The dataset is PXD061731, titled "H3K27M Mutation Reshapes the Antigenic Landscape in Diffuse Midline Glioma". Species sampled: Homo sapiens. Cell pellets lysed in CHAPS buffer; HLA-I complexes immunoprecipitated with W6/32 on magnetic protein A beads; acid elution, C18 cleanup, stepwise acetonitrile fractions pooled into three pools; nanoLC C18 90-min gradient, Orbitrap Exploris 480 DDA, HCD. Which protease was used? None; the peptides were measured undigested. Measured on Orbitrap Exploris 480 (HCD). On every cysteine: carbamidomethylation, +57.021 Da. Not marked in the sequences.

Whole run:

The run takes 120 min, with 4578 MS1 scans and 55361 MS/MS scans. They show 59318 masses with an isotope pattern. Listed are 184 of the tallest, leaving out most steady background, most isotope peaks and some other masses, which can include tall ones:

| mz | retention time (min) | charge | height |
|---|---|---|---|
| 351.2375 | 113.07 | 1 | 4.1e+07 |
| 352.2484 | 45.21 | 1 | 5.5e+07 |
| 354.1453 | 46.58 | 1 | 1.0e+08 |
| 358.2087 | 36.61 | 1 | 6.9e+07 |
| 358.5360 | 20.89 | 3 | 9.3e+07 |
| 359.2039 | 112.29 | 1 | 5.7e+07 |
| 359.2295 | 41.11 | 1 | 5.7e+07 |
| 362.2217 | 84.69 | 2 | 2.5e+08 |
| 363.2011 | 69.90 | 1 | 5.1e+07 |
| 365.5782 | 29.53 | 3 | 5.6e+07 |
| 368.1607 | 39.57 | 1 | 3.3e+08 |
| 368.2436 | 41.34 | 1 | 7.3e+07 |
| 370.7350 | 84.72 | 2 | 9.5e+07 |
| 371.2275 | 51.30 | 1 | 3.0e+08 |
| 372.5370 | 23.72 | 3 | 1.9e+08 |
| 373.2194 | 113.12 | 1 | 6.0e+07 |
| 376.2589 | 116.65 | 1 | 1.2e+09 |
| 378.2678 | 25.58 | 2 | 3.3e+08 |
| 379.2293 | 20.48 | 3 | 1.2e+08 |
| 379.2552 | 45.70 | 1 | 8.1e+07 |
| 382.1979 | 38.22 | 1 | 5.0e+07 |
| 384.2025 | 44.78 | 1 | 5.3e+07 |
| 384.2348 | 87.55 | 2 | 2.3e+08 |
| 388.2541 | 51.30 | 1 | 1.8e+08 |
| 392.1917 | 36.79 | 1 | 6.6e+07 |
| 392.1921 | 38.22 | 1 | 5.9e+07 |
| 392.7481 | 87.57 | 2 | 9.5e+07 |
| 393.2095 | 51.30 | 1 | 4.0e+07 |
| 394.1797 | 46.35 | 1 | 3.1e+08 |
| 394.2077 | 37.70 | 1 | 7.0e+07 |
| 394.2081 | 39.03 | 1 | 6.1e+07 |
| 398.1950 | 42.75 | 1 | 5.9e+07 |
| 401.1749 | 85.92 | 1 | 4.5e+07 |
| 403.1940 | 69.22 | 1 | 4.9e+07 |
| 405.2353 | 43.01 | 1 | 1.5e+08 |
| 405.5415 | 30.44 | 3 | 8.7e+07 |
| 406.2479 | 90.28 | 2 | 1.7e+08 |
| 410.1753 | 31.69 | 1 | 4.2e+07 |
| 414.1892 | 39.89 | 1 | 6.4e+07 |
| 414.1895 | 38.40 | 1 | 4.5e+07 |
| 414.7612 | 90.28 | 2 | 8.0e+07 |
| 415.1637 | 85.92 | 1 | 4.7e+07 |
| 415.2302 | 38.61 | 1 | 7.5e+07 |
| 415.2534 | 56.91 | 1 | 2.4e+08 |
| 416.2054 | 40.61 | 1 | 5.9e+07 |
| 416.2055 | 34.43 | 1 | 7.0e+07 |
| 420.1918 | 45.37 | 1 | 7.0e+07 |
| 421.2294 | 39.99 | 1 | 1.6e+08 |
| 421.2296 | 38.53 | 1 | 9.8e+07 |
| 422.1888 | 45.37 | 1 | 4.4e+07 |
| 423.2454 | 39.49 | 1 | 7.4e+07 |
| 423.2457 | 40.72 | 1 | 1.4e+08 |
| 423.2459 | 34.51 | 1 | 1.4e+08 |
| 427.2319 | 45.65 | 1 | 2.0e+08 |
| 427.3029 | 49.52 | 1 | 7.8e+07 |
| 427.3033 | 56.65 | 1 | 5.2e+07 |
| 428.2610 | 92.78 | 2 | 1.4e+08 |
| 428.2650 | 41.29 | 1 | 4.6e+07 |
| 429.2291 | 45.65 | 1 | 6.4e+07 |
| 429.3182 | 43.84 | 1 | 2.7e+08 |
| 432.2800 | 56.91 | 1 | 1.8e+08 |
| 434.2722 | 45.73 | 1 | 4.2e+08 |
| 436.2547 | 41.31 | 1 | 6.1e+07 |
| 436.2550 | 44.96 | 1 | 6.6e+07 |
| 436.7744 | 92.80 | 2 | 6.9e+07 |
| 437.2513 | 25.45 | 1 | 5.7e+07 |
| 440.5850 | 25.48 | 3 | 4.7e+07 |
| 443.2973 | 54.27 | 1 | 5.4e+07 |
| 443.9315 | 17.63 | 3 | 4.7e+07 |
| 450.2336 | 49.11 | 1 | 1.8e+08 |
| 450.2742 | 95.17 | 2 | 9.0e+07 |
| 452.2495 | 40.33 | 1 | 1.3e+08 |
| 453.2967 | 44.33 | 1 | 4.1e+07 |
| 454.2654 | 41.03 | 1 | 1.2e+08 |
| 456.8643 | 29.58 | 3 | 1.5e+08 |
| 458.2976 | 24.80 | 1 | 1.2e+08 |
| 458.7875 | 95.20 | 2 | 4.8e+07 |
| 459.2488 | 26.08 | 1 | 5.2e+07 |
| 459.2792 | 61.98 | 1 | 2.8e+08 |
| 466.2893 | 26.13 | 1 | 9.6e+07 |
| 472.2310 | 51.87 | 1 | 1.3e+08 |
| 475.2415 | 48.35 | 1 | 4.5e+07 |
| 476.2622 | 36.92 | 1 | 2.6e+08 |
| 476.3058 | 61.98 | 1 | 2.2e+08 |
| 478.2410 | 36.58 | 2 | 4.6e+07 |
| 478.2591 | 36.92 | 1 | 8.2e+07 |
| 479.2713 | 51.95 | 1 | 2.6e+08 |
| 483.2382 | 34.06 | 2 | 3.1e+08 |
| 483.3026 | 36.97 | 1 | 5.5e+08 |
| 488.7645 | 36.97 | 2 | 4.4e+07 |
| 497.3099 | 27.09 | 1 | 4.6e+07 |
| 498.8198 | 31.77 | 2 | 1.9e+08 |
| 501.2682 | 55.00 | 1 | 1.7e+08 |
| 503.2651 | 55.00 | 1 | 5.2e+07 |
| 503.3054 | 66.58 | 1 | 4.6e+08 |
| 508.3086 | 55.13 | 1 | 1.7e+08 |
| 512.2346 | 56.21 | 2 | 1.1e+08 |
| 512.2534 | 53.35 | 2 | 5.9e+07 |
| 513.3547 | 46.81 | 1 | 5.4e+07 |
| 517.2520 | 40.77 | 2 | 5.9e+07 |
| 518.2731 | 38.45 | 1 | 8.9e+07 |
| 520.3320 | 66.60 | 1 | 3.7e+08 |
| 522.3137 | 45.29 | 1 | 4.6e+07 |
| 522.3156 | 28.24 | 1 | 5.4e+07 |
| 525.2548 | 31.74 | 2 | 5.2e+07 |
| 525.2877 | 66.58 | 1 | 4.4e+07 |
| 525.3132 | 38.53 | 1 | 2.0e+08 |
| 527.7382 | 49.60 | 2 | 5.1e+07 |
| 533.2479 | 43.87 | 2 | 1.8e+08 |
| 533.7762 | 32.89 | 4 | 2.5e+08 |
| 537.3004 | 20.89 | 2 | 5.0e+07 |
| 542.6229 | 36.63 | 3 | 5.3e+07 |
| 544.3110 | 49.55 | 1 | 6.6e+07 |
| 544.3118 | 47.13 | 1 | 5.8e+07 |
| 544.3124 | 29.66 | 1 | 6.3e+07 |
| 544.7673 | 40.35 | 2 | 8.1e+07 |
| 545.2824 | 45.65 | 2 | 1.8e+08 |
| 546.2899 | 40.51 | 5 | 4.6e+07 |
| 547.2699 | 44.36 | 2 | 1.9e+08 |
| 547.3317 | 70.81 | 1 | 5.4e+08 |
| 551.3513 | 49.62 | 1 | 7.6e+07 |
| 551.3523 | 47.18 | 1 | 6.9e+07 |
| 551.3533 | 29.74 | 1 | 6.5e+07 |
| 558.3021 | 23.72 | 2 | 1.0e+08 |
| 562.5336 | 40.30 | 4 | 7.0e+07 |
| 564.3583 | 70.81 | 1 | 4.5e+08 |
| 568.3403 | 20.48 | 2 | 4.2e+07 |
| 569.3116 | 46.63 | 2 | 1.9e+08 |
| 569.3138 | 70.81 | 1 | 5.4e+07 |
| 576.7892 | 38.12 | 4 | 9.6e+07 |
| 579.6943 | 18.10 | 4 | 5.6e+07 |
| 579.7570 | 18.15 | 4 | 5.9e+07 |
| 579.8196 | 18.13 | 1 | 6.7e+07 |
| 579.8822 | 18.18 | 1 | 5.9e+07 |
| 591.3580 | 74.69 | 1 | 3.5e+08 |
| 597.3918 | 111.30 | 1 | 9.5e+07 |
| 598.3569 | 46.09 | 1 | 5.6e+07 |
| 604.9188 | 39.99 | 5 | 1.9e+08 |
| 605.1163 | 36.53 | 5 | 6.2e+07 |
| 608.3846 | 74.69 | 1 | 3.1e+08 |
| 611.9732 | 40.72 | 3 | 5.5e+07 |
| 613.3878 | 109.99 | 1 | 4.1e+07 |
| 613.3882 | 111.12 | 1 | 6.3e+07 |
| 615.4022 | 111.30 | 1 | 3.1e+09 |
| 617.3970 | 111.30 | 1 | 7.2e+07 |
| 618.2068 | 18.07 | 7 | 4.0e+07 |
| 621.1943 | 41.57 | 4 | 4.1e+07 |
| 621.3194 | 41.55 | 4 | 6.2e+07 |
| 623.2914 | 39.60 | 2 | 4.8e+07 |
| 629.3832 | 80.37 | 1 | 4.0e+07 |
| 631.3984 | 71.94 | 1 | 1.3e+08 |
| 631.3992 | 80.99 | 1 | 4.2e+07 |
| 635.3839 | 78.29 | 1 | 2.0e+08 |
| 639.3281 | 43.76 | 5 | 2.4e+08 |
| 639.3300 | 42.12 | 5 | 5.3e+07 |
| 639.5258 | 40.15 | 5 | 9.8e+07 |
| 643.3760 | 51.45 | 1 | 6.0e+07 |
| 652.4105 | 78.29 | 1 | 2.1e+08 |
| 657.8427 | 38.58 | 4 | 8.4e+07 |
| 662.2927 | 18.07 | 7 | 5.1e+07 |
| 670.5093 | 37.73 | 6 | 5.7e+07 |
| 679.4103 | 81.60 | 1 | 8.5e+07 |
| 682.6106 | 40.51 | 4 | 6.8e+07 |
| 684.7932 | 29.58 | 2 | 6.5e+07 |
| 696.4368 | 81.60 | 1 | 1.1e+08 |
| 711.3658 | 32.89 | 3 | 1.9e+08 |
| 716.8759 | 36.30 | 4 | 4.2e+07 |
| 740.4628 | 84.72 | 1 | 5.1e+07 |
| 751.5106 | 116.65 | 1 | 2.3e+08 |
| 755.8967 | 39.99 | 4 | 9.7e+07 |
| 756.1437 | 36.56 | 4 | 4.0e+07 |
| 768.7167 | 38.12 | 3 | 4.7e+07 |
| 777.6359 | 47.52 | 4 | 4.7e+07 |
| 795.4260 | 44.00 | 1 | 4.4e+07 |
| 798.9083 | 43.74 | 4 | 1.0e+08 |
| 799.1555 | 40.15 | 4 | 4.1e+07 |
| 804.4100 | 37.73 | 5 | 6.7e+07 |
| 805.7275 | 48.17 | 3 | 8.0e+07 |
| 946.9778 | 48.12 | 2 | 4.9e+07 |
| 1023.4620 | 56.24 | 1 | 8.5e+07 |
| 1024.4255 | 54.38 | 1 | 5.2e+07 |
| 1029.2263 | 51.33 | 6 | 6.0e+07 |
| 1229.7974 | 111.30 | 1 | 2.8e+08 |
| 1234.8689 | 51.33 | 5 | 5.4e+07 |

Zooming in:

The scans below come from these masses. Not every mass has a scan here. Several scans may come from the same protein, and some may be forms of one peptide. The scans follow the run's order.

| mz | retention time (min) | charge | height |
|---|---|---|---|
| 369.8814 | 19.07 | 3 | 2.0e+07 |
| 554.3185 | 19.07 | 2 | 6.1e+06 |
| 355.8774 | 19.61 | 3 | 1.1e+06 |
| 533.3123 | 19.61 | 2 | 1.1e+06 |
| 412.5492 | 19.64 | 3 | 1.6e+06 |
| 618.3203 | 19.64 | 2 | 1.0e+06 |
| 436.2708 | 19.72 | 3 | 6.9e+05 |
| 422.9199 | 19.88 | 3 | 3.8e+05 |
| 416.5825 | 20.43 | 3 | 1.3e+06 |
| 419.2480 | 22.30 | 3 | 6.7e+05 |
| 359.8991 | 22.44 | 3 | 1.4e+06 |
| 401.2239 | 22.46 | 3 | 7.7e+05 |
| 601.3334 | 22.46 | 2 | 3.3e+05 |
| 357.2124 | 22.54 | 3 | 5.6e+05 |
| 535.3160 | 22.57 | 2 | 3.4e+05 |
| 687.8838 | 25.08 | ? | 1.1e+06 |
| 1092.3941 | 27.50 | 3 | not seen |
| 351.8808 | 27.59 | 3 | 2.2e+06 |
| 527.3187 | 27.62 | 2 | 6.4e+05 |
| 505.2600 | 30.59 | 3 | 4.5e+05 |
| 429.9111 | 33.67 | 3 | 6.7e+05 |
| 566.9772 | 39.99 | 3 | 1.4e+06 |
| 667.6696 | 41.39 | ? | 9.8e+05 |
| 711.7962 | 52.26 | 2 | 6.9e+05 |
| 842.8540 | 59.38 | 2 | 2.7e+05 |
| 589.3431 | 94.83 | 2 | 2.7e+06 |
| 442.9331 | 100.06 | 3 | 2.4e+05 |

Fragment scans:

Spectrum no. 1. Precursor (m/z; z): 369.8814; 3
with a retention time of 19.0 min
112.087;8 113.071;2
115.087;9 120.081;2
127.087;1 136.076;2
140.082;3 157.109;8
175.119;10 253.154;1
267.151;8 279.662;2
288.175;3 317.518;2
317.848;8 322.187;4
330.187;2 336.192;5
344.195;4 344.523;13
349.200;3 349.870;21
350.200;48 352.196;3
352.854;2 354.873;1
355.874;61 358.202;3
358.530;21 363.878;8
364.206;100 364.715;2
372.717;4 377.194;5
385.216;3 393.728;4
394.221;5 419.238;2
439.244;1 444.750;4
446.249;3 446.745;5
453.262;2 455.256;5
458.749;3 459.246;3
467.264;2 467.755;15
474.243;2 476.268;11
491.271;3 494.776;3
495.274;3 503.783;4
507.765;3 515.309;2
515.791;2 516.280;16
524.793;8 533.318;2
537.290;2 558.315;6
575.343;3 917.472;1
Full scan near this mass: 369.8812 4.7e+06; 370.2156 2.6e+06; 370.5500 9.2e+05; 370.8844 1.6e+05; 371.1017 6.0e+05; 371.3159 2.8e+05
Call: RGYRPRFR
How sure: 99%
Competing matches: none close
Ion assignments: [(112.087, "immonium R-NH3"), (120.081, "immonium F"), (136.076, "immonium Y"), (157.109, "y1-H2O"), (175.119, "y1"), (267.151, "b4++"), (279.662, "y4-NH3++"), (288.175, "y4++"), (317.848, "y7+++"), (322.187, "y2"), (349.200, "a3"), (363.878, "prec-H2O+++"), (364.206, "prec-NH3+++"), (377.194, "b3"), (385.216, "b6-NH3++"), (393.728, "b6++"), (439.244, "y6-NH3++"), (458.749, "b7-NH3++"), (467.264, "b7++"), (467.755, "y7-NH3++"), (474.243, "internal GYRP"), (476.268, "y7++"), (558.315, "y4-NH3"), (575.343, "y4")]

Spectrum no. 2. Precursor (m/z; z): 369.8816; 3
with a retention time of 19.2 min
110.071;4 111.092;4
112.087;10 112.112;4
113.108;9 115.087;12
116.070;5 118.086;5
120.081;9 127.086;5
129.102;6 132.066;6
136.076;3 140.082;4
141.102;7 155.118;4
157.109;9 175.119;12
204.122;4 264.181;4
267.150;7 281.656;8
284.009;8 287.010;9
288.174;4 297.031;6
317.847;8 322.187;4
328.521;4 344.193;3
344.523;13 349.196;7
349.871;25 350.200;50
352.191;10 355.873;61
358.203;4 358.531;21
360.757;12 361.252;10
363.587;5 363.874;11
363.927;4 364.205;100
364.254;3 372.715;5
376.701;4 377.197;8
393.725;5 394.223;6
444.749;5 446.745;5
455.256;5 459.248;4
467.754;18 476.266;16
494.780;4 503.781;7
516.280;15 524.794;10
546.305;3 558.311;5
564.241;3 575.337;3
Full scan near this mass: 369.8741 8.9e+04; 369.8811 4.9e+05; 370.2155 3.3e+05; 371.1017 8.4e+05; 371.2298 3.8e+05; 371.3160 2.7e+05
Same precursor as scan 1 and at about the same time. Shared peaks include that scan's b4++, b6++, y1, y2, y4, y4++, y7++ and y7+++.
Call: RGYRPRFR
How sure: 98%
Competing matches: none close
Ion assignments: [(112.087, "immonium R-NH3"), (120.081, "immonium F"), (136.076, "immonium Y"), (157.109, "y1-H2O"), (175.119, "y1"), (267.150, "b4++"), (288.174, "y4++"), (317.847, "y7+++"), (322.187, "y2"), (349.196, "a3"), (363.874, "prec-H2O+++"), (364.205, "prec-NH3+++"), (377.197, "b3"), (393.725, "b6++"), (467.754, "y7-NH3++"), (476.266, "y7++"), (558.311, "y4-NH3"), (575.337, "y4")]

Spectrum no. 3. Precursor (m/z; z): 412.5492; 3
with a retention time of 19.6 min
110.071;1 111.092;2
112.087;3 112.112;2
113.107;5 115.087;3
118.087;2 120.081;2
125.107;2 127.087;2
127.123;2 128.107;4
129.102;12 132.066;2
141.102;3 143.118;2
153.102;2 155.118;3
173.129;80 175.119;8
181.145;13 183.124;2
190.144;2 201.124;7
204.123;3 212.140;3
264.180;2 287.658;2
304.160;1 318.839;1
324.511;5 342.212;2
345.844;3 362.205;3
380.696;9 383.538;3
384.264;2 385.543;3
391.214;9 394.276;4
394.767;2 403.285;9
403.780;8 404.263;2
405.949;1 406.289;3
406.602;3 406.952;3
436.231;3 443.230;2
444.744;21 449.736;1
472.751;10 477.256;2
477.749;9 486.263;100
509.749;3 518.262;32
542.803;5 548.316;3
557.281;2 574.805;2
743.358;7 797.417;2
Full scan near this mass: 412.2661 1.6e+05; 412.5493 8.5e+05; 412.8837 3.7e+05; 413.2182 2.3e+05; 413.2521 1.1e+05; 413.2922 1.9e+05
Call: SIM(ox)KWNRER
How sure: 99%
Competing matches: none close
Ion assignments: [(112.087, "immonium R-NH3"), (173.129, "a2"), (175.119, "y1"), (201.124, "b2"), (287.658, "y4++"), (304.160, "y2"), (345.844, "y7+++"), (380.696, "y5++"), (383.538, "y8+++"), (391.214, "prec-CH4SO+++"), (436.231, "y6-NH3++"), (444.744, "y6++"), (486.263, "y7-CH4SO++"), (509.749, "y7-NH3++"), (518.262, "y7++"), (542.803, "y8-CH4SO++"), (557.281, "y4-NH3"), (574.805, "y8++"), (743.358, "y5-NH3")]

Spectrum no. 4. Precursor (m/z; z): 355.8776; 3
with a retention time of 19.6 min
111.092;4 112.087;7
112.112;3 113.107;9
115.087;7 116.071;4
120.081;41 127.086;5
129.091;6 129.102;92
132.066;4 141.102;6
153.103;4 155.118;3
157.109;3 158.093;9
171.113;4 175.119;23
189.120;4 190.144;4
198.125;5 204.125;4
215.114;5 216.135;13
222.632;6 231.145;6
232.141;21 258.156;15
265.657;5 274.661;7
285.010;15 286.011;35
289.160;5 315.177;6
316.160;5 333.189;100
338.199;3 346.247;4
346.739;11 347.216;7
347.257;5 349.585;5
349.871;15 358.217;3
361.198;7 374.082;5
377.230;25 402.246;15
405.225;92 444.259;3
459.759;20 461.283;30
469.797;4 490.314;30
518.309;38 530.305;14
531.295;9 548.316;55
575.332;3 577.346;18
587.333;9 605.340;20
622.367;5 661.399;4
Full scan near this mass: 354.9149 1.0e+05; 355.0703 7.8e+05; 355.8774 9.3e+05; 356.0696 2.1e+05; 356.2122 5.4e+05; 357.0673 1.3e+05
Call: RTFLSKTGR
How sure: 99%
Competing matches: none close
Ion assignments: [(112.087, "immonium R-NH3"), (120.081, "immonium F"), (157.109, "y1-H2O"), (158.093, "y1-NH3"), (175.119, "y1"), (198.125, "internal SK-H2O"), (215.114, "y2-NH3"), (216.135, "internal SK"), (222.632, "y4-NH3++"), (231.145, "y4++"), (232.141, "y2"), (258.156, "b2"), (265.657, "y5-H2O++"), (274.661, "y5++"), (315.177, "y3-H2O"), (316.160, "y3-NH3"), (333.189, "y3"), (349.871, "prec-H2O+++"), (358.217, "b6-H2O++"), (377.230, "a3"), (405.225, "b3"), (444.259, "y4-NH3"), (461.283, "y4"), (490.314, "a4"), (518.309, "b4"), (530.305, "y5-H2O"), (531.295, "y5-NH3"), (548.316, "y5"), (577.346, "a5"), (587.333, "b5-H2O"), (605.340, "b5"), (661.399, "y6")]

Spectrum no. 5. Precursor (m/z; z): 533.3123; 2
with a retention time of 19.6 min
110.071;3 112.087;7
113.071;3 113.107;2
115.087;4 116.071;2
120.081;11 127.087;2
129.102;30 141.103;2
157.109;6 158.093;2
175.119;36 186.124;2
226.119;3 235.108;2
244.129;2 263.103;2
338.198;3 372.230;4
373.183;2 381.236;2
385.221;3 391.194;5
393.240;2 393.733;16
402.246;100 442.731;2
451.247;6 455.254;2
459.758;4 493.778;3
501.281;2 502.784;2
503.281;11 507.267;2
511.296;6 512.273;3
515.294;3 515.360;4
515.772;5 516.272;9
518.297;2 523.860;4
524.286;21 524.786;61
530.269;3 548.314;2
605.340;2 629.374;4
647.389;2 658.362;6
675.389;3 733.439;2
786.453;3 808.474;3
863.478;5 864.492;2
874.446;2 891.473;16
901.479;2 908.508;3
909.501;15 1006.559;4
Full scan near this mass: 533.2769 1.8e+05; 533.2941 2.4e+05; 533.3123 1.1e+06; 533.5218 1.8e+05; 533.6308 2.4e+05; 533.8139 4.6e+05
Same neutral mass as scan 4, at another charge and at about the same time. The peaks in common include that scan's b5, y1 and y5.
Call: RTFLSKTGR
How sure: 99%
Competing matches: none close
Ion assignments: [(112.087, "immonium R-NH3"), (120.081, "immonium F"), (157.109, "y1-H2O"), (158.093, "y1-NH3"), (175.119, "y1"), (455.254, "y8++"), (501.281, "b4-NH3"), (548.314, "y5"), (605.340, "b5"), (733.439, "b6"), (808.474, "y7"), (909.501, "y8")]

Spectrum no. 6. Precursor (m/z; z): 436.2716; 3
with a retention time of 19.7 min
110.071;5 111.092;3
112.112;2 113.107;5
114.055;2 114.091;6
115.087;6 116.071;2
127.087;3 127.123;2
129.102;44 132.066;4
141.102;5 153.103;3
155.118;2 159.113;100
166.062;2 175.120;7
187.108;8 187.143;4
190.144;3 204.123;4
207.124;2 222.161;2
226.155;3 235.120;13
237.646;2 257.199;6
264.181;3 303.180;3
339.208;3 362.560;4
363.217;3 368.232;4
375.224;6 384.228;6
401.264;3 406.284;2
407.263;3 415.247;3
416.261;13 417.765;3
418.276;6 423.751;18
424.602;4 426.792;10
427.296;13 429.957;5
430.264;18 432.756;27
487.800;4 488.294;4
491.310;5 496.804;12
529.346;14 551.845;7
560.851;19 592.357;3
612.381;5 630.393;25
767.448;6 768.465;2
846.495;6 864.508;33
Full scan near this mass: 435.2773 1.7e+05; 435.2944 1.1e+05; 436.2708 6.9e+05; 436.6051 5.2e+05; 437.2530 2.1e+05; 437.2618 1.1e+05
Call: SVKKPHTLLQR
How sure: 99%
Competing matches: none close
Ion assignments: [(110.071, "immonium H"), (159.113, "a2"), (175.120, "y1"), (187.108, "b2"), (207.124, "internal PH-CO"), (226.155, "internal KP"), (235.120, "internal PH"), (257.199, "internal KK"), (303.180, "y2"), (339.208, "b6++"), (363.217, "internal KPH"), (375.224, "y6-H2O++"), (384.228, "y6++"), (416.261, "y3"), (423.751, "y7-H2O++"), (430.264, "prec-H2O+++"), (432.756, "y7++"), (487.800, "y8-H2O++"), (488.294, "y8-NH3++"), (491.310, "internal KKPH"), (496.804, "y8++"), (529.346, "y4"), (551.845, "y9-H2O++"), (560.851, "y9++"), (612.381, "y5-H2O"), (630.393, "y5"), (767.448, "y6"), (846.495, "y7-H2O"), (864.508, "y7")]

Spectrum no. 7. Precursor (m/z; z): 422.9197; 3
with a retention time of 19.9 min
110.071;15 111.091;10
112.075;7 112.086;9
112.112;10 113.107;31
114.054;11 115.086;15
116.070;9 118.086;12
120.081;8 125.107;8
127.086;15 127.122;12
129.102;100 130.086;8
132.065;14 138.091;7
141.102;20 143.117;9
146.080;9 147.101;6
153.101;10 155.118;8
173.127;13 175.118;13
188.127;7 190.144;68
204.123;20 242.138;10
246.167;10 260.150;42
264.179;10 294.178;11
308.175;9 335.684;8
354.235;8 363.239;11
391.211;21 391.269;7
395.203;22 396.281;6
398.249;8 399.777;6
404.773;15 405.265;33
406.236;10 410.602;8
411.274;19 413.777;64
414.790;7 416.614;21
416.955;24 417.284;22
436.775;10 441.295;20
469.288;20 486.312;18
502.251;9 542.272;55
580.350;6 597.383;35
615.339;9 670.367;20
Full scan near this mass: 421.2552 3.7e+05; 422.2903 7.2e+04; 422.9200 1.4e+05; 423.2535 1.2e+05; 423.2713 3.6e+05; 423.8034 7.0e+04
Call: RALGAKKFYGR
How sure: 99%
Competing matches: none close
Ion assignments: [(112.086, "immonium R-NH3"), (120.081, "immonium F"), (175.118, "y1"), (335.684, "y5++"), (354.235, "b7-H2O++"), (363.239, "b7++"), (395.203, "y3"), (398.249, "b4"), (436.775, "b8++"), (441.295, "a5"), (469.288, "b5"), (542.272, "y4"), (580.350, "b6-NH3"), (597.383, "b6"), (670.367, "y5")]

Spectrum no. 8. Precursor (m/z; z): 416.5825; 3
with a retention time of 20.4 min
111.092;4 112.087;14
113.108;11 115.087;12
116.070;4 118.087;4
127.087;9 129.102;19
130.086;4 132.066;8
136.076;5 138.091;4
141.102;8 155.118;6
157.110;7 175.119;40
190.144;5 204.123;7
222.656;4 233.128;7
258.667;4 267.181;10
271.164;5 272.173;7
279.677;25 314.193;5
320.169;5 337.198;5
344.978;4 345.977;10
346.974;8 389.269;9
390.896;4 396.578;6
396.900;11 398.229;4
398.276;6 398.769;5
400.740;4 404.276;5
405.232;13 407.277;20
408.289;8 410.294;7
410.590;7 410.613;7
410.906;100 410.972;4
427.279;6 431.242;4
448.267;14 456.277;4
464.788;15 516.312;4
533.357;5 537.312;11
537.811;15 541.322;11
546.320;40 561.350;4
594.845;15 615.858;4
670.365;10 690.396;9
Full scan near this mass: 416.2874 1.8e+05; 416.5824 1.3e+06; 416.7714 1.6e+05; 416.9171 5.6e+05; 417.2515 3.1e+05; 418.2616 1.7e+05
Call: RYKIENIRR
How sure: 99%
Competing matches: none close
Ion assignments: [(112.087, "immonium R-NH3"), (136.076, "immonium Y"), (157.110, "y1-H2O"), (175.119, "y1"), (222.656, "y3++"), (271.164, "y4-NH3++"), (272.173, "b4-H2O++"), (279.677, "y4++"), (314.193, "y2-NH3"), (320.169, "b2"), (400.740, "y6++"), (410.906, "prec-NH3+++"), (427.279, "y3-NH3"), (431.242, "b3-NH3"), (448.267, "b3"), (456.277, "y7-NH3++"), (464.788, "y7++"), (533.357, "a4"), (537.312, "b8++"), (537.811, "y8-NH3++"), (541.322, "y4-NH3"), (546.320, "y8++"), (561.350, "b4"), (670.365, "y5-NH3"), (690.396, "b5")]

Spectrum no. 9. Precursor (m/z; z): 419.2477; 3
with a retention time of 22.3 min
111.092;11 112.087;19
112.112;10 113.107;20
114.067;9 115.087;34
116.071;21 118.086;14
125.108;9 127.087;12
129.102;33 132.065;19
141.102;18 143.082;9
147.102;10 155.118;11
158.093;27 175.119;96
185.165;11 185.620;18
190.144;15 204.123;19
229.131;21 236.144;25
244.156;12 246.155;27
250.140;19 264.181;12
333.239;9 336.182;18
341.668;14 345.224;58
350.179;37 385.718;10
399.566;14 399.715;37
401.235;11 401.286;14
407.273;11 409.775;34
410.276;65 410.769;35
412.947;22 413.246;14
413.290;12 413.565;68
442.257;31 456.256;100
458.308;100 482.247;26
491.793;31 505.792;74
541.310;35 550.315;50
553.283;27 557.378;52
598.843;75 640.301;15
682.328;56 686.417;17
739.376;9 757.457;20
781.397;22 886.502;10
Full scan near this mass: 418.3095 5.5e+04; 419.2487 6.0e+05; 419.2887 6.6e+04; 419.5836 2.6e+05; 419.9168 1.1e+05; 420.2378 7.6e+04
Call: RGREAEVLVAR
How sure: 99%
Competing matches: none close
Ion assignments: [(112.087, "immonium R-NH3"), (158.093, "y1-NH3"), (175.119, "y1"), (185.620, "b3++"), (229.131, "y2-NH3"), (246.155, "y2"), (250.140, "b4++"), (341.668, "b6-NH3++"), (345.224, "y3"), (350.179, "b6++"), (399.715, "b7++"), (413.246, "prec-H2O+++"), (456.256, "b8++"), (458.308, "y4"), (482.247, "b4-NH3"), (505.792, "b9++"), (541.310, "b10++"), (550.315, "y10++"), (553.283, "b5-NH3"), (557.378, "y5"), (682.328, "b6-NH3"), (686.417, "y6"), (757.457, "y7"), (781.397, "b7-NH3"), (886.502, "y8")]

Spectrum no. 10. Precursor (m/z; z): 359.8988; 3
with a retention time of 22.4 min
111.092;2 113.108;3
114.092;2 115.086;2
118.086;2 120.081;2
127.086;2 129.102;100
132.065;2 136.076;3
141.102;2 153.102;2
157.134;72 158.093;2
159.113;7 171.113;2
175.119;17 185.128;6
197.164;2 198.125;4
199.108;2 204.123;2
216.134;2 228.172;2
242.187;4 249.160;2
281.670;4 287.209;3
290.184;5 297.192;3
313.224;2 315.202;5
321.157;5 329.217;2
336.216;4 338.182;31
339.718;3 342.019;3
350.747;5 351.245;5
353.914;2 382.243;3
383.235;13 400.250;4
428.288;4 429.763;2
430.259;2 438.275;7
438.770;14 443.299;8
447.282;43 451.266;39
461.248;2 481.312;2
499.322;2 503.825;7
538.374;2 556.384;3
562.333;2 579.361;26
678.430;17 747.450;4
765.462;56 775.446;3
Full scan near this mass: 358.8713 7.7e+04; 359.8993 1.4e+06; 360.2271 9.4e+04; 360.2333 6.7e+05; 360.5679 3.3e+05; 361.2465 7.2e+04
Call: AIKSVKIYR
How sure: 99%
Competing matches: none close
Ion assignments: [(136.076, "immonium Y"), (157.134, "a2"), (158.093, "y1-NH3"), (175.119, "y1"), (185.128, "b2"), (198.125, "internal KS-H2O"), (216.134, "internal KS"), (228.172, "internal VK"), (242.187, "internal IK"), (281.670, "y4-NH3++"), (290.184, "y4++"), (297.192, "internal KSV-H2O"), (313.224, "b3"), (315.202, "internal KSV"), (321.157, "y2-NH3"), (329.217, "internal IKS"), (336.216, "y8+++"), (338.182, "y2"), (339.718, "y5++"), (382.243, "b4-H2O"), (383.235, "y6++"), (428.288, "internal IKSV"), (438.275, "y7-H2O++"), (438.770, "y7-NH3++"), (443.299, "internal KSVK"), (447.282, "y7++"), (451.266, "y3"), (481.312, "b5-H2O"), (499.322, "b5"), (503.825, "y8++"), (562.333, "y4-NH3"), (579.361, "y4"), (678.430, "y5"), (747.450, "y6-H2O"), (765.462, "y6")]

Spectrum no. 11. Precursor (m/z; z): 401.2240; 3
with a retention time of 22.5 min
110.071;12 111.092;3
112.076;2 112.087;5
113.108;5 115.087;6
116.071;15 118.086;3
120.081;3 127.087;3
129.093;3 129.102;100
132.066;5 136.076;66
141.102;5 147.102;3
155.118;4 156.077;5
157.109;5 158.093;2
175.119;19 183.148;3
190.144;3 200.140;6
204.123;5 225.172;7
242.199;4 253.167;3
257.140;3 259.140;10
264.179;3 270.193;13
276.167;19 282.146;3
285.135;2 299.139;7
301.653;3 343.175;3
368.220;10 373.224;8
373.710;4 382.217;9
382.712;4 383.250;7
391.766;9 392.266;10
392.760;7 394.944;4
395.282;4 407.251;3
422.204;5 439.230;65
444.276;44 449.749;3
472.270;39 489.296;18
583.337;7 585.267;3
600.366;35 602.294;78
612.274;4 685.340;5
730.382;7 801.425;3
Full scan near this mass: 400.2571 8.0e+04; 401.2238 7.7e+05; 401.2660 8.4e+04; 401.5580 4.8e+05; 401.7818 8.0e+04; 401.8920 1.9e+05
Call: RIMAKYYTR
How sure: 99%
Competing matches: none close
Ion assignments: [(112.087, "immonium R-NH3"), (127.087, "b2-NH3++"), (136.076, "immonium Y"), (157.109, "y1-H2O"), (158.093, "y1-NH3"), (175.119, "y1"), (200.140, "internal AK"), (242.199, "a2"), (253.167, "b2-NH3"), (259.140, "y2-NH3"), (270.193, "b2"), (276.167, "y2"), (301.653, "y4++"), (382.217, "b6++"), (422.204, "y3-NH3"), (439.230, "y3"), (444.276, "a4"), (472.270, "b4"), (583.337, "b5-NH3"), (585.267, "y4-NH3"), (600.366, "b5"), (602.294, "y4"), (730.382, "y5"), (801.425, "y6")]

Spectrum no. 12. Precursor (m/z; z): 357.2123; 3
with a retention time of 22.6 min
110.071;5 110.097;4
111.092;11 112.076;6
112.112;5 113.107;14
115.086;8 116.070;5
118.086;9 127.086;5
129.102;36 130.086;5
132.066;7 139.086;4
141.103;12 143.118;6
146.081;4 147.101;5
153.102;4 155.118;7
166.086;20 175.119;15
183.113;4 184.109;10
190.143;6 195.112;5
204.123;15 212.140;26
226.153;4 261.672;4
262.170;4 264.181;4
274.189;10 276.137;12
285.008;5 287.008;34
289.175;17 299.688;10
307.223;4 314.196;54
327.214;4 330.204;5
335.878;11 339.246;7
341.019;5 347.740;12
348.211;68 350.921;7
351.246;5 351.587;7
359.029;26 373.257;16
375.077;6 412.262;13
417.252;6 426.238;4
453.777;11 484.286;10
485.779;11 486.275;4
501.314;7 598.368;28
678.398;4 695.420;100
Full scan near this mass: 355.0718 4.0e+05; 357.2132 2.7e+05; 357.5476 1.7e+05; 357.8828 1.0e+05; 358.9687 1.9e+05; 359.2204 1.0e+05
Call: VM(ox)KPPQVVR
How sure: 99%
Competing matches: none close
Ion assignments: [(175.119, "y1"), (183.113, "b2-CH4SO"), (274.189, "y2"), (299.688, "y5++"), (335.878, "prec-CH4SO+++"), (348.211, "y6++"), (373.257, "y3"), (412.262, "y7++"), (453.777, "y8-CH4SO++"), (484.286, "y4-NH3"), (485.779, "y8++"), (501.314, "y4"), (598.368, "y5"), (678.398, "y6-NH3"), (695.420, "y6")]

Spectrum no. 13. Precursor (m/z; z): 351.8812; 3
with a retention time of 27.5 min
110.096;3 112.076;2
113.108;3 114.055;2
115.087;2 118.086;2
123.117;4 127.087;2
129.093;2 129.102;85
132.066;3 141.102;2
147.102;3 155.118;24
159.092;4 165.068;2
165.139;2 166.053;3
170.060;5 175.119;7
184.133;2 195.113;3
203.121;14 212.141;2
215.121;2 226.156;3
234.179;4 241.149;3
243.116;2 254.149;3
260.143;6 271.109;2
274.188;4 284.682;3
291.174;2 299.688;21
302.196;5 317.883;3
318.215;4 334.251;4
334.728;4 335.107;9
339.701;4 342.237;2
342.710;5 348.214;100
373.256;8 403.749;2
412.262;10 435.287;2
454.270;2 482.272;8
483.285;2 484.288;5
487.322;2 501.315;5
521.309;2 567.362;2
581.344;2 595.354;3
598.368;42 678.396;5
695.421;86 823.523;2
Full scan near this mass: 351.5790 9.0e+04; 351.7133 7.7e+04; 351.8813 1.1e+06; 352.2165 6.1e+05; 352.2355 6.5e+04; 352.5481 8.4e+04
Against scan 12, this peptide measures about 15.99 Da lighter. Shared peaks include scan 12's y2, y3, y4, y5, y5++, y6, y6++ and y7++.
Call: VMKPPQVVR
How sure: 99%
Competing matches: none close
Ion assignments: [(175.119, "y1"), (195.113, "internal PP"), (203.121, "a2"), (226.156, "internal KP"), (260.143, "internal MK"), (274.188, "y2"), (291.174, "y5-NH3++"), (299.688, "y5++"), (339.701, "y6-NH3++"), (348.214, "y6++"), (373.256, "y3"), (403.749, "y7-NH3++"), (412.262, "y7++"), (484.288, "y4-NH3"), (501.315, "y4"), (521.309, "internal PPQVV"), (581.344, "y5-NH3"), (598.368, "y5"), (678.396, "y6-NH3"), (695.421, "y6"), (823.523, "y7")]

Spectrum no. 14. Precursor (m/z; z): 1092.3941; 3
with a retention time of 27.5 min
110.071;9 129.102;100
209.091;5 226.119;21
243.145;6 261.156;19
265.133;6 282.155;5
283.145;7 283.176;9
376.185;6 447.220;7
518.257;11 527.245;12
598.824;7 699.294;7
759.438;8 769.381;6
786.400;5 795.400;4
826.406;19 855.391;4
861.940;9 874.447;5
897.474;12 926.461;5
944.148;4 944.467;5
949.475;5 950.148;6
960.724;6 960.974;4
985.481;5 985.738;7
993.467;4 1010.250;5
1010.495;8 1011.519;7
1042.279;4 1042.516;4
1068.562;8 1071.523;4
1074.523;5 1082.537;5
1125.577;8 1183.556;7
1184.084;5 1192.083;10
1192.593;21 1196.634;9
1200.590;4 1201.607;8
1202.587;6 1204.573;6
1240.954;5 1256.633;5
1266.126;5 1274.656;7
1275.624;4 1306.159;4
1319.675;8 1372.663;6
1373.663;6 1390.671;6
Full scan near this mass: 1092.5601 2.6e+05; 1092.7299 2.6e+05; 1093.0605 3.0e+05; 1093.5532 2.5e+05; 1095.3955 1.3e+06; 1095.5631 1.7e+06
Call: none found

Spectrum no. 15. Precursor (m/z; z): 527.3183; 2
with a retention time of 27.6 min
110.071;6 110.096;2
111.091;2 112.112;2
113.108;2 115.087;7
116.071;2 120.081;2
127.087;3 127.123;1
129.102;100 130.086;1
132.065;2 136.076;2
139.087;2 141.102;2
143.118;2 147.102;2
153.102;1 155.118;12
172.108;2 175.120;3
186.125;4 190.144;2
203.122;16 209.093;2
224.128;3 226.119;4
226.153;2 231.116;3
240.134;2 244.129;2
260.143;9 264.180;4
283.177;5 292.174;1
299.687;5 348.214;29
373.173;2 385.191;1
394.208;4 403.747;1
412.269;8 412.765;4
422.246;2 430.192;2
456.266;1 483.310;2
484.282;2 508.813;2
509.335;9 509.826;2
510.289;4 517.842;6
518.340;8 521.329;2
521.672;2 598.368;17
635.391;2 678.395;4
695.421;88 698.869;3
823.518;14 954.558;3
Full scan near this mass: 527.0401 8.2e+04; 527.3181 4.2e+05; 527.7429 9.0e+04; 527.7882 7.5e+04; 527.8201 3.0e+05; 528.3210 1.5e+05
Same neutral mass as scan 13, in a different charge state and at about the same time. Recurring here: scan 13's y1, y5, y5++, y6, y6++ and y7.
Call: VMKPPQVVR
How sure: 99%
Competing matches: none close
Ion assignments: [(175.120, "y1"), (203.122, "a2"), (226.119, "internal PQ"), (226.153, "internal KP"), (231.116, "b2"), (260.143, "internal MK"), (299.687, "y5++"), (348.214, "y6++"), (403.747, "y7-NH3++"), (456.266, "b4"), (598.368, "y5"), (678.395, "y6-NH3"), (695.421, "y6"), (823.518, "y7"), (954.558, "y8")]

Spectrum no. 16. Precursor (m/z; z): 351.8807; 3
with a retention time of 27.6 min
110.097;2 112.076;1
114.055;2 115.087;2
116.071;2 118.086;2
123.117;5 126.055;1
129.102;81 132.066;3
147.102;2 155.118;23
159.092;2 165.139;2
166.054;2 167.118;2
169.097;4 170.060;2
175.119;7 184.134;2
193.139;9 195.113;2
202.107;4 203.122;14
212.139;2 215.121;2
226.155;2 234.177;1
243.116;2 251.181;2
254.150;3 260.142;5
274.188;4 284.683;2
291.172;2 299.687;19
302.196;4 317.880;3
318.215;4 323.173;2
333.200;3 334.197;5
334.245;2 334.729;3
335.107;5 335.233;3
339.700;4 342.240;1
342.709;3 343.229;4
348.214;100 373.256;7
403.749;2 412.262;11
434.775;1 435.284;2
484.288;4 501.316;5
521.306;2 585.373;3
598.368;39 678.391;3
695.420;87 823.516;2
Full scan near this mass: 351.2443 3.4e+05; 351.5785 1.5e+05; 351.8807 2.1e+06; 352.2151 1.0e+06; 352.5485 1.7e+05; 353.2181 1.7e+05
The same precursor as scan 13 and at about the same time. The peaks in common include that scan's y3, y4, y5, y5++, y6, y6++, y7 and y7++.
Call: VMKPPQVVR
How sure: 99%
Competing matches: none close
Ion assignments: [(167.118, "internal PP-CO"), (175.119, "y1"), (195.113, "internal PP"), (203.122, "a2"), (226.155, "internal KP"), (260.142, "internal MK"), (274.188, "y2"), (291.172, "y5-NH3++"), (299.687, "y5++"), (323.173, "internal PPQ"), (339.700, "y6-NH3++"), (348.214, "y6++"), (373.256, "y3"), (403.749, "y7-NH3++"), (412.262, "y7++"), (484.288, "y4-NH3"), (501.316, "y4"), (521.306, "internal PPQVV"), (598.368, "y5"), (678.391, "y6-NH3"), (695.420, "y6"), (823.516, "y7")]

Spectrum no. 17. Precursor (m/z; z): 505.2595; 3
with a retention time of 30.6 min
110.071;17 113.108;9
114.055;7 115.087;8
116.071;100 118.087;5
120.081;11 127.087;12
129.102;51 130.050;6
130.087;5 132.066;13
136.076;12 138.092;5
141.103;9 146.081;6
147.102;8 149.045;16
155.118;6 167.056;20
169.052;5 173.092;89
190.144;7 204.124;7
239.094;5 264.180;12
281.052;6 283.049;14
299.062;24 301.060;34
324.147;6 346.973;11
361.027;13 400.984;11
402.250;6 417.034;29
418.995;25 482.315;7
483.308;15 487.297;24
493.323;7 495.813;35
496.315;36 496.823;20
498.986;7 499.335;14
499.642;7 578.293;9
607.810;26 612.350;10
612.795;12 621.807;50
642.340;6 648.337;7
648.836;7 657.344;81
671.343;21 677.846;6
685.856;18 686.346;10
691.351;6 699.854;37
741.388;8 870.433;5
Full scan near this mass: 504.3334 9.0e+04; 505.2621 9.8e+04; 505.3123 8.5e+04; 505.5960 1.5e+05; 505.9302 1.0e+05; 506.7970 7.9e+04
Call: RVGGLEEERESVGP
How sure: 98%
Competing matches: none close
Ion assignments: [(116.071, "y1"), (120.081, "b2-NH3++"), (173.092, "y2"), (483.308, "b5"), (578.293, "b10++"), (612.350, "b6"), (621.807, "b11++"), (671.343, "b12++"), (699.854, "b13++"), (741.388, "b7"), (870.433, "b8")]

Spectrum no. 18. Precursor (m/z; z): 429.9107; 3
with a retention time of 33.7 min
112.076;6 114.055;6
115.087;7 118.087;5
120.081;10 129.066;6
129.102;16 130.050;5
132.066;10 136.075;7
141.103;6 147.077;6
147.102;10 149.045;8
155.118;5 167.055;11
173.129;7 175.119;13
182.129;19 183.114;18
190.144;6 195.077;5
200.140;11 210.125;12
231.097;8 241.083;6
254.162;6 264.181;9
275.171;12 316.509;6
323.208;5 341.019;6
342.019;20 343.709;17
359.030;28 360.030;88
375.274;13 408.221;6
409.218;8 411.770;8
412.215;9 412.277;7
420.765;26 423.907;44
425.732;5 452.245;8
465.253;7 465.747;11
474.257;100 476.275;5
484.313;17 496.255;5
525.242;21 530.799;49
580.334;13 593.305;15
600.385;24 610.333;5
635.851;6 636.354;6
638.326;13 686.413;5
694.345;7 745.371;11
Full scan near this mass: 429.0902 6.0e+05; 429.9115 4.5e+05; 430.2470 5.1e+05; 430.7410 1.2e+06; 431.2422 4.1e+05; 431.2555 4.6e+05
Call: QVIPRTPSSFR
How sure: 99%
Competing matches: none close
Ion assignments: [(120.081, "immonium F"), (175.119, "y1"), (200.140, "a2"), (210.125, "b2-H2O"), (316.509, "y8+++"), (323.208, "b3-H2O"), (409.218, "y3"), (423.907, "prec-H2O+++"), (425.732, "y7++"), (465.253, "y8-H2O++"), (465.747, "y8-NH3++"), (474.257, "y8++"), (496.255, "y4"), (530.799, "y9++"), (580.334, "y10++"), (593.305, "y5")]

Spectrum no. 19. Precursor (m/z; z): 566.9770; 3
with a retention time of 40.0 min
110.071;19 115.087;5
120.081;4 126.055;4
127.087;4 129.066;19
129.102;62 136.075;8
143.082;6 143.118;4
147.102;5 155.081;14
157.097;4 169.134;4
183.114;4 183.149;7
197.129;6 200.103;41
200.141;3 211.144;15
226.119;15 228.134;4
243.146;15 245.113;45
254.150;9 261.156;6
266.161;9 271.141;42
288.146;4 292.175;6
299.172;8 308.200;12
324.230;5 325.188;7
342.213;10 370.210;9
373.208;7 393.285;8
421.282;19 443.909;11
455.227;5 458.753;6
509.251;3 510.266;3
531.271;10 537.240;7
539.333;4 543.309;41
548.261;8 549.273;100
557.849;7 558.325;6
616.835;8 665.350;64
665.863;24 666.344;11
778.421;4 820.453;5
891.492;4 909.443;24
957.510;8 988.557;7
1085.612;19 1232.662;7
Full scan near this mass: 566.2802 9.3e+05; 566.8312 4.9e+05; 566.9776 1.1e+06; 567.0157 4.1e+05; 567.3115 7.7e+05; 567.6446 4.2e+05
Call: GAAAVPPLIPSSQHKPE
How sure: 99%
Competing matches: none close
Ion assignments: [(110.071, "immonium H"), (129.066, "b2"), (200.103, "b3"), (243.146, "a4"), (245.113, "y2"), (271.141, "b4"), (324.230, "internal PLI"), (342.213, "a5"), (370.210, "b5"), (373.208, "y3"), (421.282, "internal PPLI"), (455.227, "y8++"), (510.266, "y4"), (537.240, "internal PSSQH"), (616.835, "y11++"), (909.443, "y8"), (1232.662, "y11")]

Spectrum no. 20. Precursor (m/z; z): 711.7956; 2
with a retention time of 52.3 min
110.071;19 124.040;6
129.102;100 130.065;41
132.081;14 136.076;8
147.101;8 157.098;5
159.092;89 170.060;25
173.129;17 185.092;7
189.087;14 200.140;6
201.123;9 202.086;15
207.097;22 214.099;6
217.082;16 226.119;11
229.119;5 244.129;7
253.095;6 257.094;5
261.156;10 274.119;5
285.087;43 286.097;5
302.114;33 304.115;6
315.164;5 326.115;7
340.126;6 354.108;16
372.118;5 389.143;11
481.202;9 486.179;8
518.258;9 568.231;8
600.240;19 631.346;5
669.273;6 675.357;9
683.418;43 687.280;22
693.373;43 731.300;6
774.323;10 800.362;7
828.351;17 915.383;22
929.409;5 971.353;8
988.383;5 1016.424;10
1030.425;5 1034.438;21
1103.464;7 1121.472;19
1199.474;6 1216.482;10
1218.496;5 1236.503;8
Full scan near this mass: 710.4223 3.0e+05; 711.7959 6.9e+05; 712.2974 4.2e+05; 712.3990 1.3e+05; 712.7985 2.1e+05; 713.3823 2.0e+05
Call: WDSPYSHDLDTS
How sure: 99%
Competing matches: none close
Ion assignments: [(110.071, "immonium H"), (136.076, "immonium Y"), (159.092, "immonium W"), (189.087, "y2-H2O"), (207.097, "y2"), (274.119, "a2"), (302.114, "b2"), (304.115, "y3-H2O"), (340.126, "internal SHD"), (389.143, "b3"), (481.202, "internal HDLD"), (600.240, "internal PYSHD"), (669.273, "y6-H2O"), (774.323, "y7"), (988.383, "b8"), (1016.424, "y9-H2O"), (1034.438, "y9"), (1103.464, "y10-H2O"), (1121.472, "y10"), (1216.482, "b10"), (1218.496, "y11-H2O"), (1236.503, "y11")]

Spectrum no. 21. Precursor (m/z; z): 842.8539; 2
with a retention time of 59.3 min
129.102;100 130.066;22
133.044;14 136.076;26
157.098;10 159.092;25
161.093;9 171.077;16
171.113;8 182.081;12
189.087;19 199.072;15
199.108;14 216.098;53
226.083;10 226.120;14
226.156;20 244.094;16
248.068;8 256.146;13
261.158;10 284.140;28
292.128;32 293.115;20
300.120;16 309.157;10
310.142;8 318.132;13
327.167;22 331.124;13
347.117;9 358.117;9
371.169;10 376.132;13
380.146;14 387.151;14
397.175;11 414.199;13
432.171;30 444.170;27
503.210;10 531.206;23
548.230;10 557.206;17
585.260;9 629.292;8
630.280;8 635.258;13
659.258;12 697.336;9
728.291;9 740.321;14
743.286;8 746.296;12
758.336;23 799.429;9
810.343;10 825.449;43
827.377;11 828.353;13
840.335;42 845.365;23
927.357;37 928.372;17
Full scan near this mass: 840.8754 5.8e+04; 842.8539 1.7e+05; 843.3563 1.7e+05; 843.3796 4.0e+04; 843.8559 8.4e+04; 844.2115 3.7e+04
Call: TSENPTQSPWCSQY
How sure: 99%
Competing matches: none close
Ion assignments: [(133.044, "immonium C(cam)"), (136.076, "immonium Y"), (159.092, "immonium W"), (161.093, "a2"), (171.077, "b2-H2O"), (182.081, "y1"), (189.087, "b2"), (292.128, "y2-H2O"), (293.115, "y2-NH3"), (300.120, "b3-H2O"), (309.157, "internal PTQ-H2O"), (310.142, "y2"), (318.132, "b3"), (327.167, "internal PTQ"), (331.124, "internal SEN"), (376.132, "internal CSQ"), (380.146, "y3-NH3"), (397.175, "y3"), (414.199, "internal PTQS"), (432.171, "b4"), (444.170, "internal PWC"), (531.206, "internal SPWC"), (557.206, "y4"), (630.280, "b6"), (697.336, "internal PTQSPW"), (740.321, "b7-H2O"), (743.286, "y5"), (758.336, "b7"), (828.353, "b8-NH3"), (840.335, "y6"), (845.365, "b8"), (927.357, "y7")]

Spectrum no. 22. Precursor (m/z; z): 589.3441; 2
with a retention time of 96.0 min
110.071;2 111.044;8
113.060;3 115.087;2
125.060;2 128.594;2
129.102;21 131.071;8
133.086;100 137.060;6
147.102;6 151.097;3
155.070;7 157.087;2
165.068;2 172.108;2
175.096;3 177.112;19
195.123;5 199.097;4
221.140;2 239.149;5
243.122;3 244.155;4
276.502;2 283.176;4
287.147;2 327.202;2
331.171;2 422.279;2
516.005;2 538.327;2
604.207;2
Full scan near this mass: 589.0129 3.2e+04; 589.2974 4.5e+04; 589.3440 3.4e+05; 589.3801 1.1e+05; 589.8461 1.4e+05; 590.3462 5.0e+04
Call: not identified

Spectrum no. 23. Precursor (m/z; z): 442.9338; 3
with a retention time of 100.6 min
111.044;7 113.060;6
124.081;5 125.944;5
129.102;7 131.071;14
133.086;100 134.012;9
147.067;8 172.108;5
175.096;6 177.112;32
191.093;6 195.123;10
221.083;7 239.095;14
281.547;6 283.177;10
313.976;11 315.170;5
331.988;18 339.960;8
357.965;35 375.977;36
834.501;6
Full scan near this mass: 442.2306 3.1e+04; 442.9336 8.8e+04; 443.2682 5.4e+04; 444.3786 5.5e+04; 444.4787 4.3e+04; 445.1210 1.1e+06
Call: unassigned

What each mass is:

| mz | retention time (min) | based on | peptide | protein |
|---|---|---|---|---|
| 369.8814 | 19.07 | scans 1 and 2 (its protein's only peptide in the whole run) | RGYRPRFR | YBX1 (rests on one peptide) |
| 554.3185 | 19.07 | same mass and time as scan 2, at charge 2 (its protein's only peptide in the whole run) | RGYRPRFR | YBX1 (rests on one peptide) |
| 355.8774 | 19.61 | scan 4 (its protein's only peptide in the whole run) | RTFLSKTGR | GPATCH2L (rests on one peptide) |
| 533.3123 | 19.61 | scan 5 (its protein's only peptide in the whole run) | RTFLSKTGR | GPATCH2L (rests on one peptide) |
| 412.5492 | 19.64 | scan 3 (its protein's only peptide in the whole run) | SIM(ox)KWNRER | NDUFA13 (rests on one peptide) |
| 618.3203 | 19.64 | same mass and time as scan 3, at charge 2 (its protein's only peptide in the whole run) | SIM(ox)KWNRER | NDUFA13 (rests on one peptide) |
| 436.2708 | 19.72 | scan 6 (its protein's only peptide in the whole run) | SVKKPHTLLQR | GMPS (rests on one peptide) |
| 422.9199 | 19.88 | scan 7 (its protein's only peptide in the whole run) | RALGAKKFYGR | MICAL1 (rests on one peptide) |
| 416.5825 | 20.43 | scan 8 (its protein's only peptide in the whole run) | RYKIENIRR | UCHL5 (rests on one peptide) |
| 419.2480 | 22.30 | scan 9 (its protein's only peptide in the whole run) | RGREAEVLVAR | BCAN (rests on one peptide) |
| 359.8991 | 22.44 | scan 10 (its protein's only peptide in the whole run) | AIKSVKIYR | COPB1 (rests on one peptide) |
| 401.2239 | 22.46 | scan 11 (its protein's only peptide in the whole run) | RIMAKYYTR | PSMD12 (rests on one peptide) |
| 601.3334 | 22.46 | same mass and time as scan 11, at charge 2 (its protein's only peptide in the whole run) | RIMAKYYTR | PSMD12 (rests on one peptide) |
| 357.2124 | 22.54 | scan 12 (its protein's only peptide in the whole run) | VM(ox)KPPQVVR | EIF2S2 (rests on one peptide) |
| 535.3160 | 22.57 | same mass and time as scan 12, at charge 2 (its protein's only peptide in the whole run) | VM(ox)KPPQVVR | EIF2S2 (rests on one peptide) |
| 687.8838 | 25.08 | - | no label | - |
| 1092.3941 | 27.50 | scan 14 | no label | - |
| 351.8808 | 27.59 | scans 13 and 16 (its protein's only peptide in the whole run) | VMKPPQVVR | EIF2S2 (rests on one peptide) |
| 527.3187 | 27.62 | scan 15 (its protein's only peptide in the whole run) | VMKPPQVVR | EIF2S2 (rests on one peptide) |
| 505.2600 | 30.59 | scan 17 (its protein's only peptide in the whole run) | RVGGLEEERESVGP | APLP2 (rests on one peptide) |
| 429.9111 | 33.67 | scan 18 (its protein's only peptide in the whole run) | QVIPRTPSSFR | NUP107 (rests on one peptide) |
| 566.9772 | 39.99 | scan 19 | GAAAVPPLIPSSQHKPE | TJP1 |
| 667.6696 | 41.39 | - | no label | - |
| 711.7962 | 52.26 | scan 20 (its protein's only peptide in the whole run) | WDSPYSHDLDTS | PLD3 (rests on one peptide) |
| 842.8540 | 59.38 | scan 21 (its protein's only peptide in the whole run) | TSENPTQSPWCSQY | BUB1B (rests on one peptide) |
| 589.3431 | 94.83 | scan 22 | no label | - |
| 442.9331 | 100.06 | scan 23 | no label | - |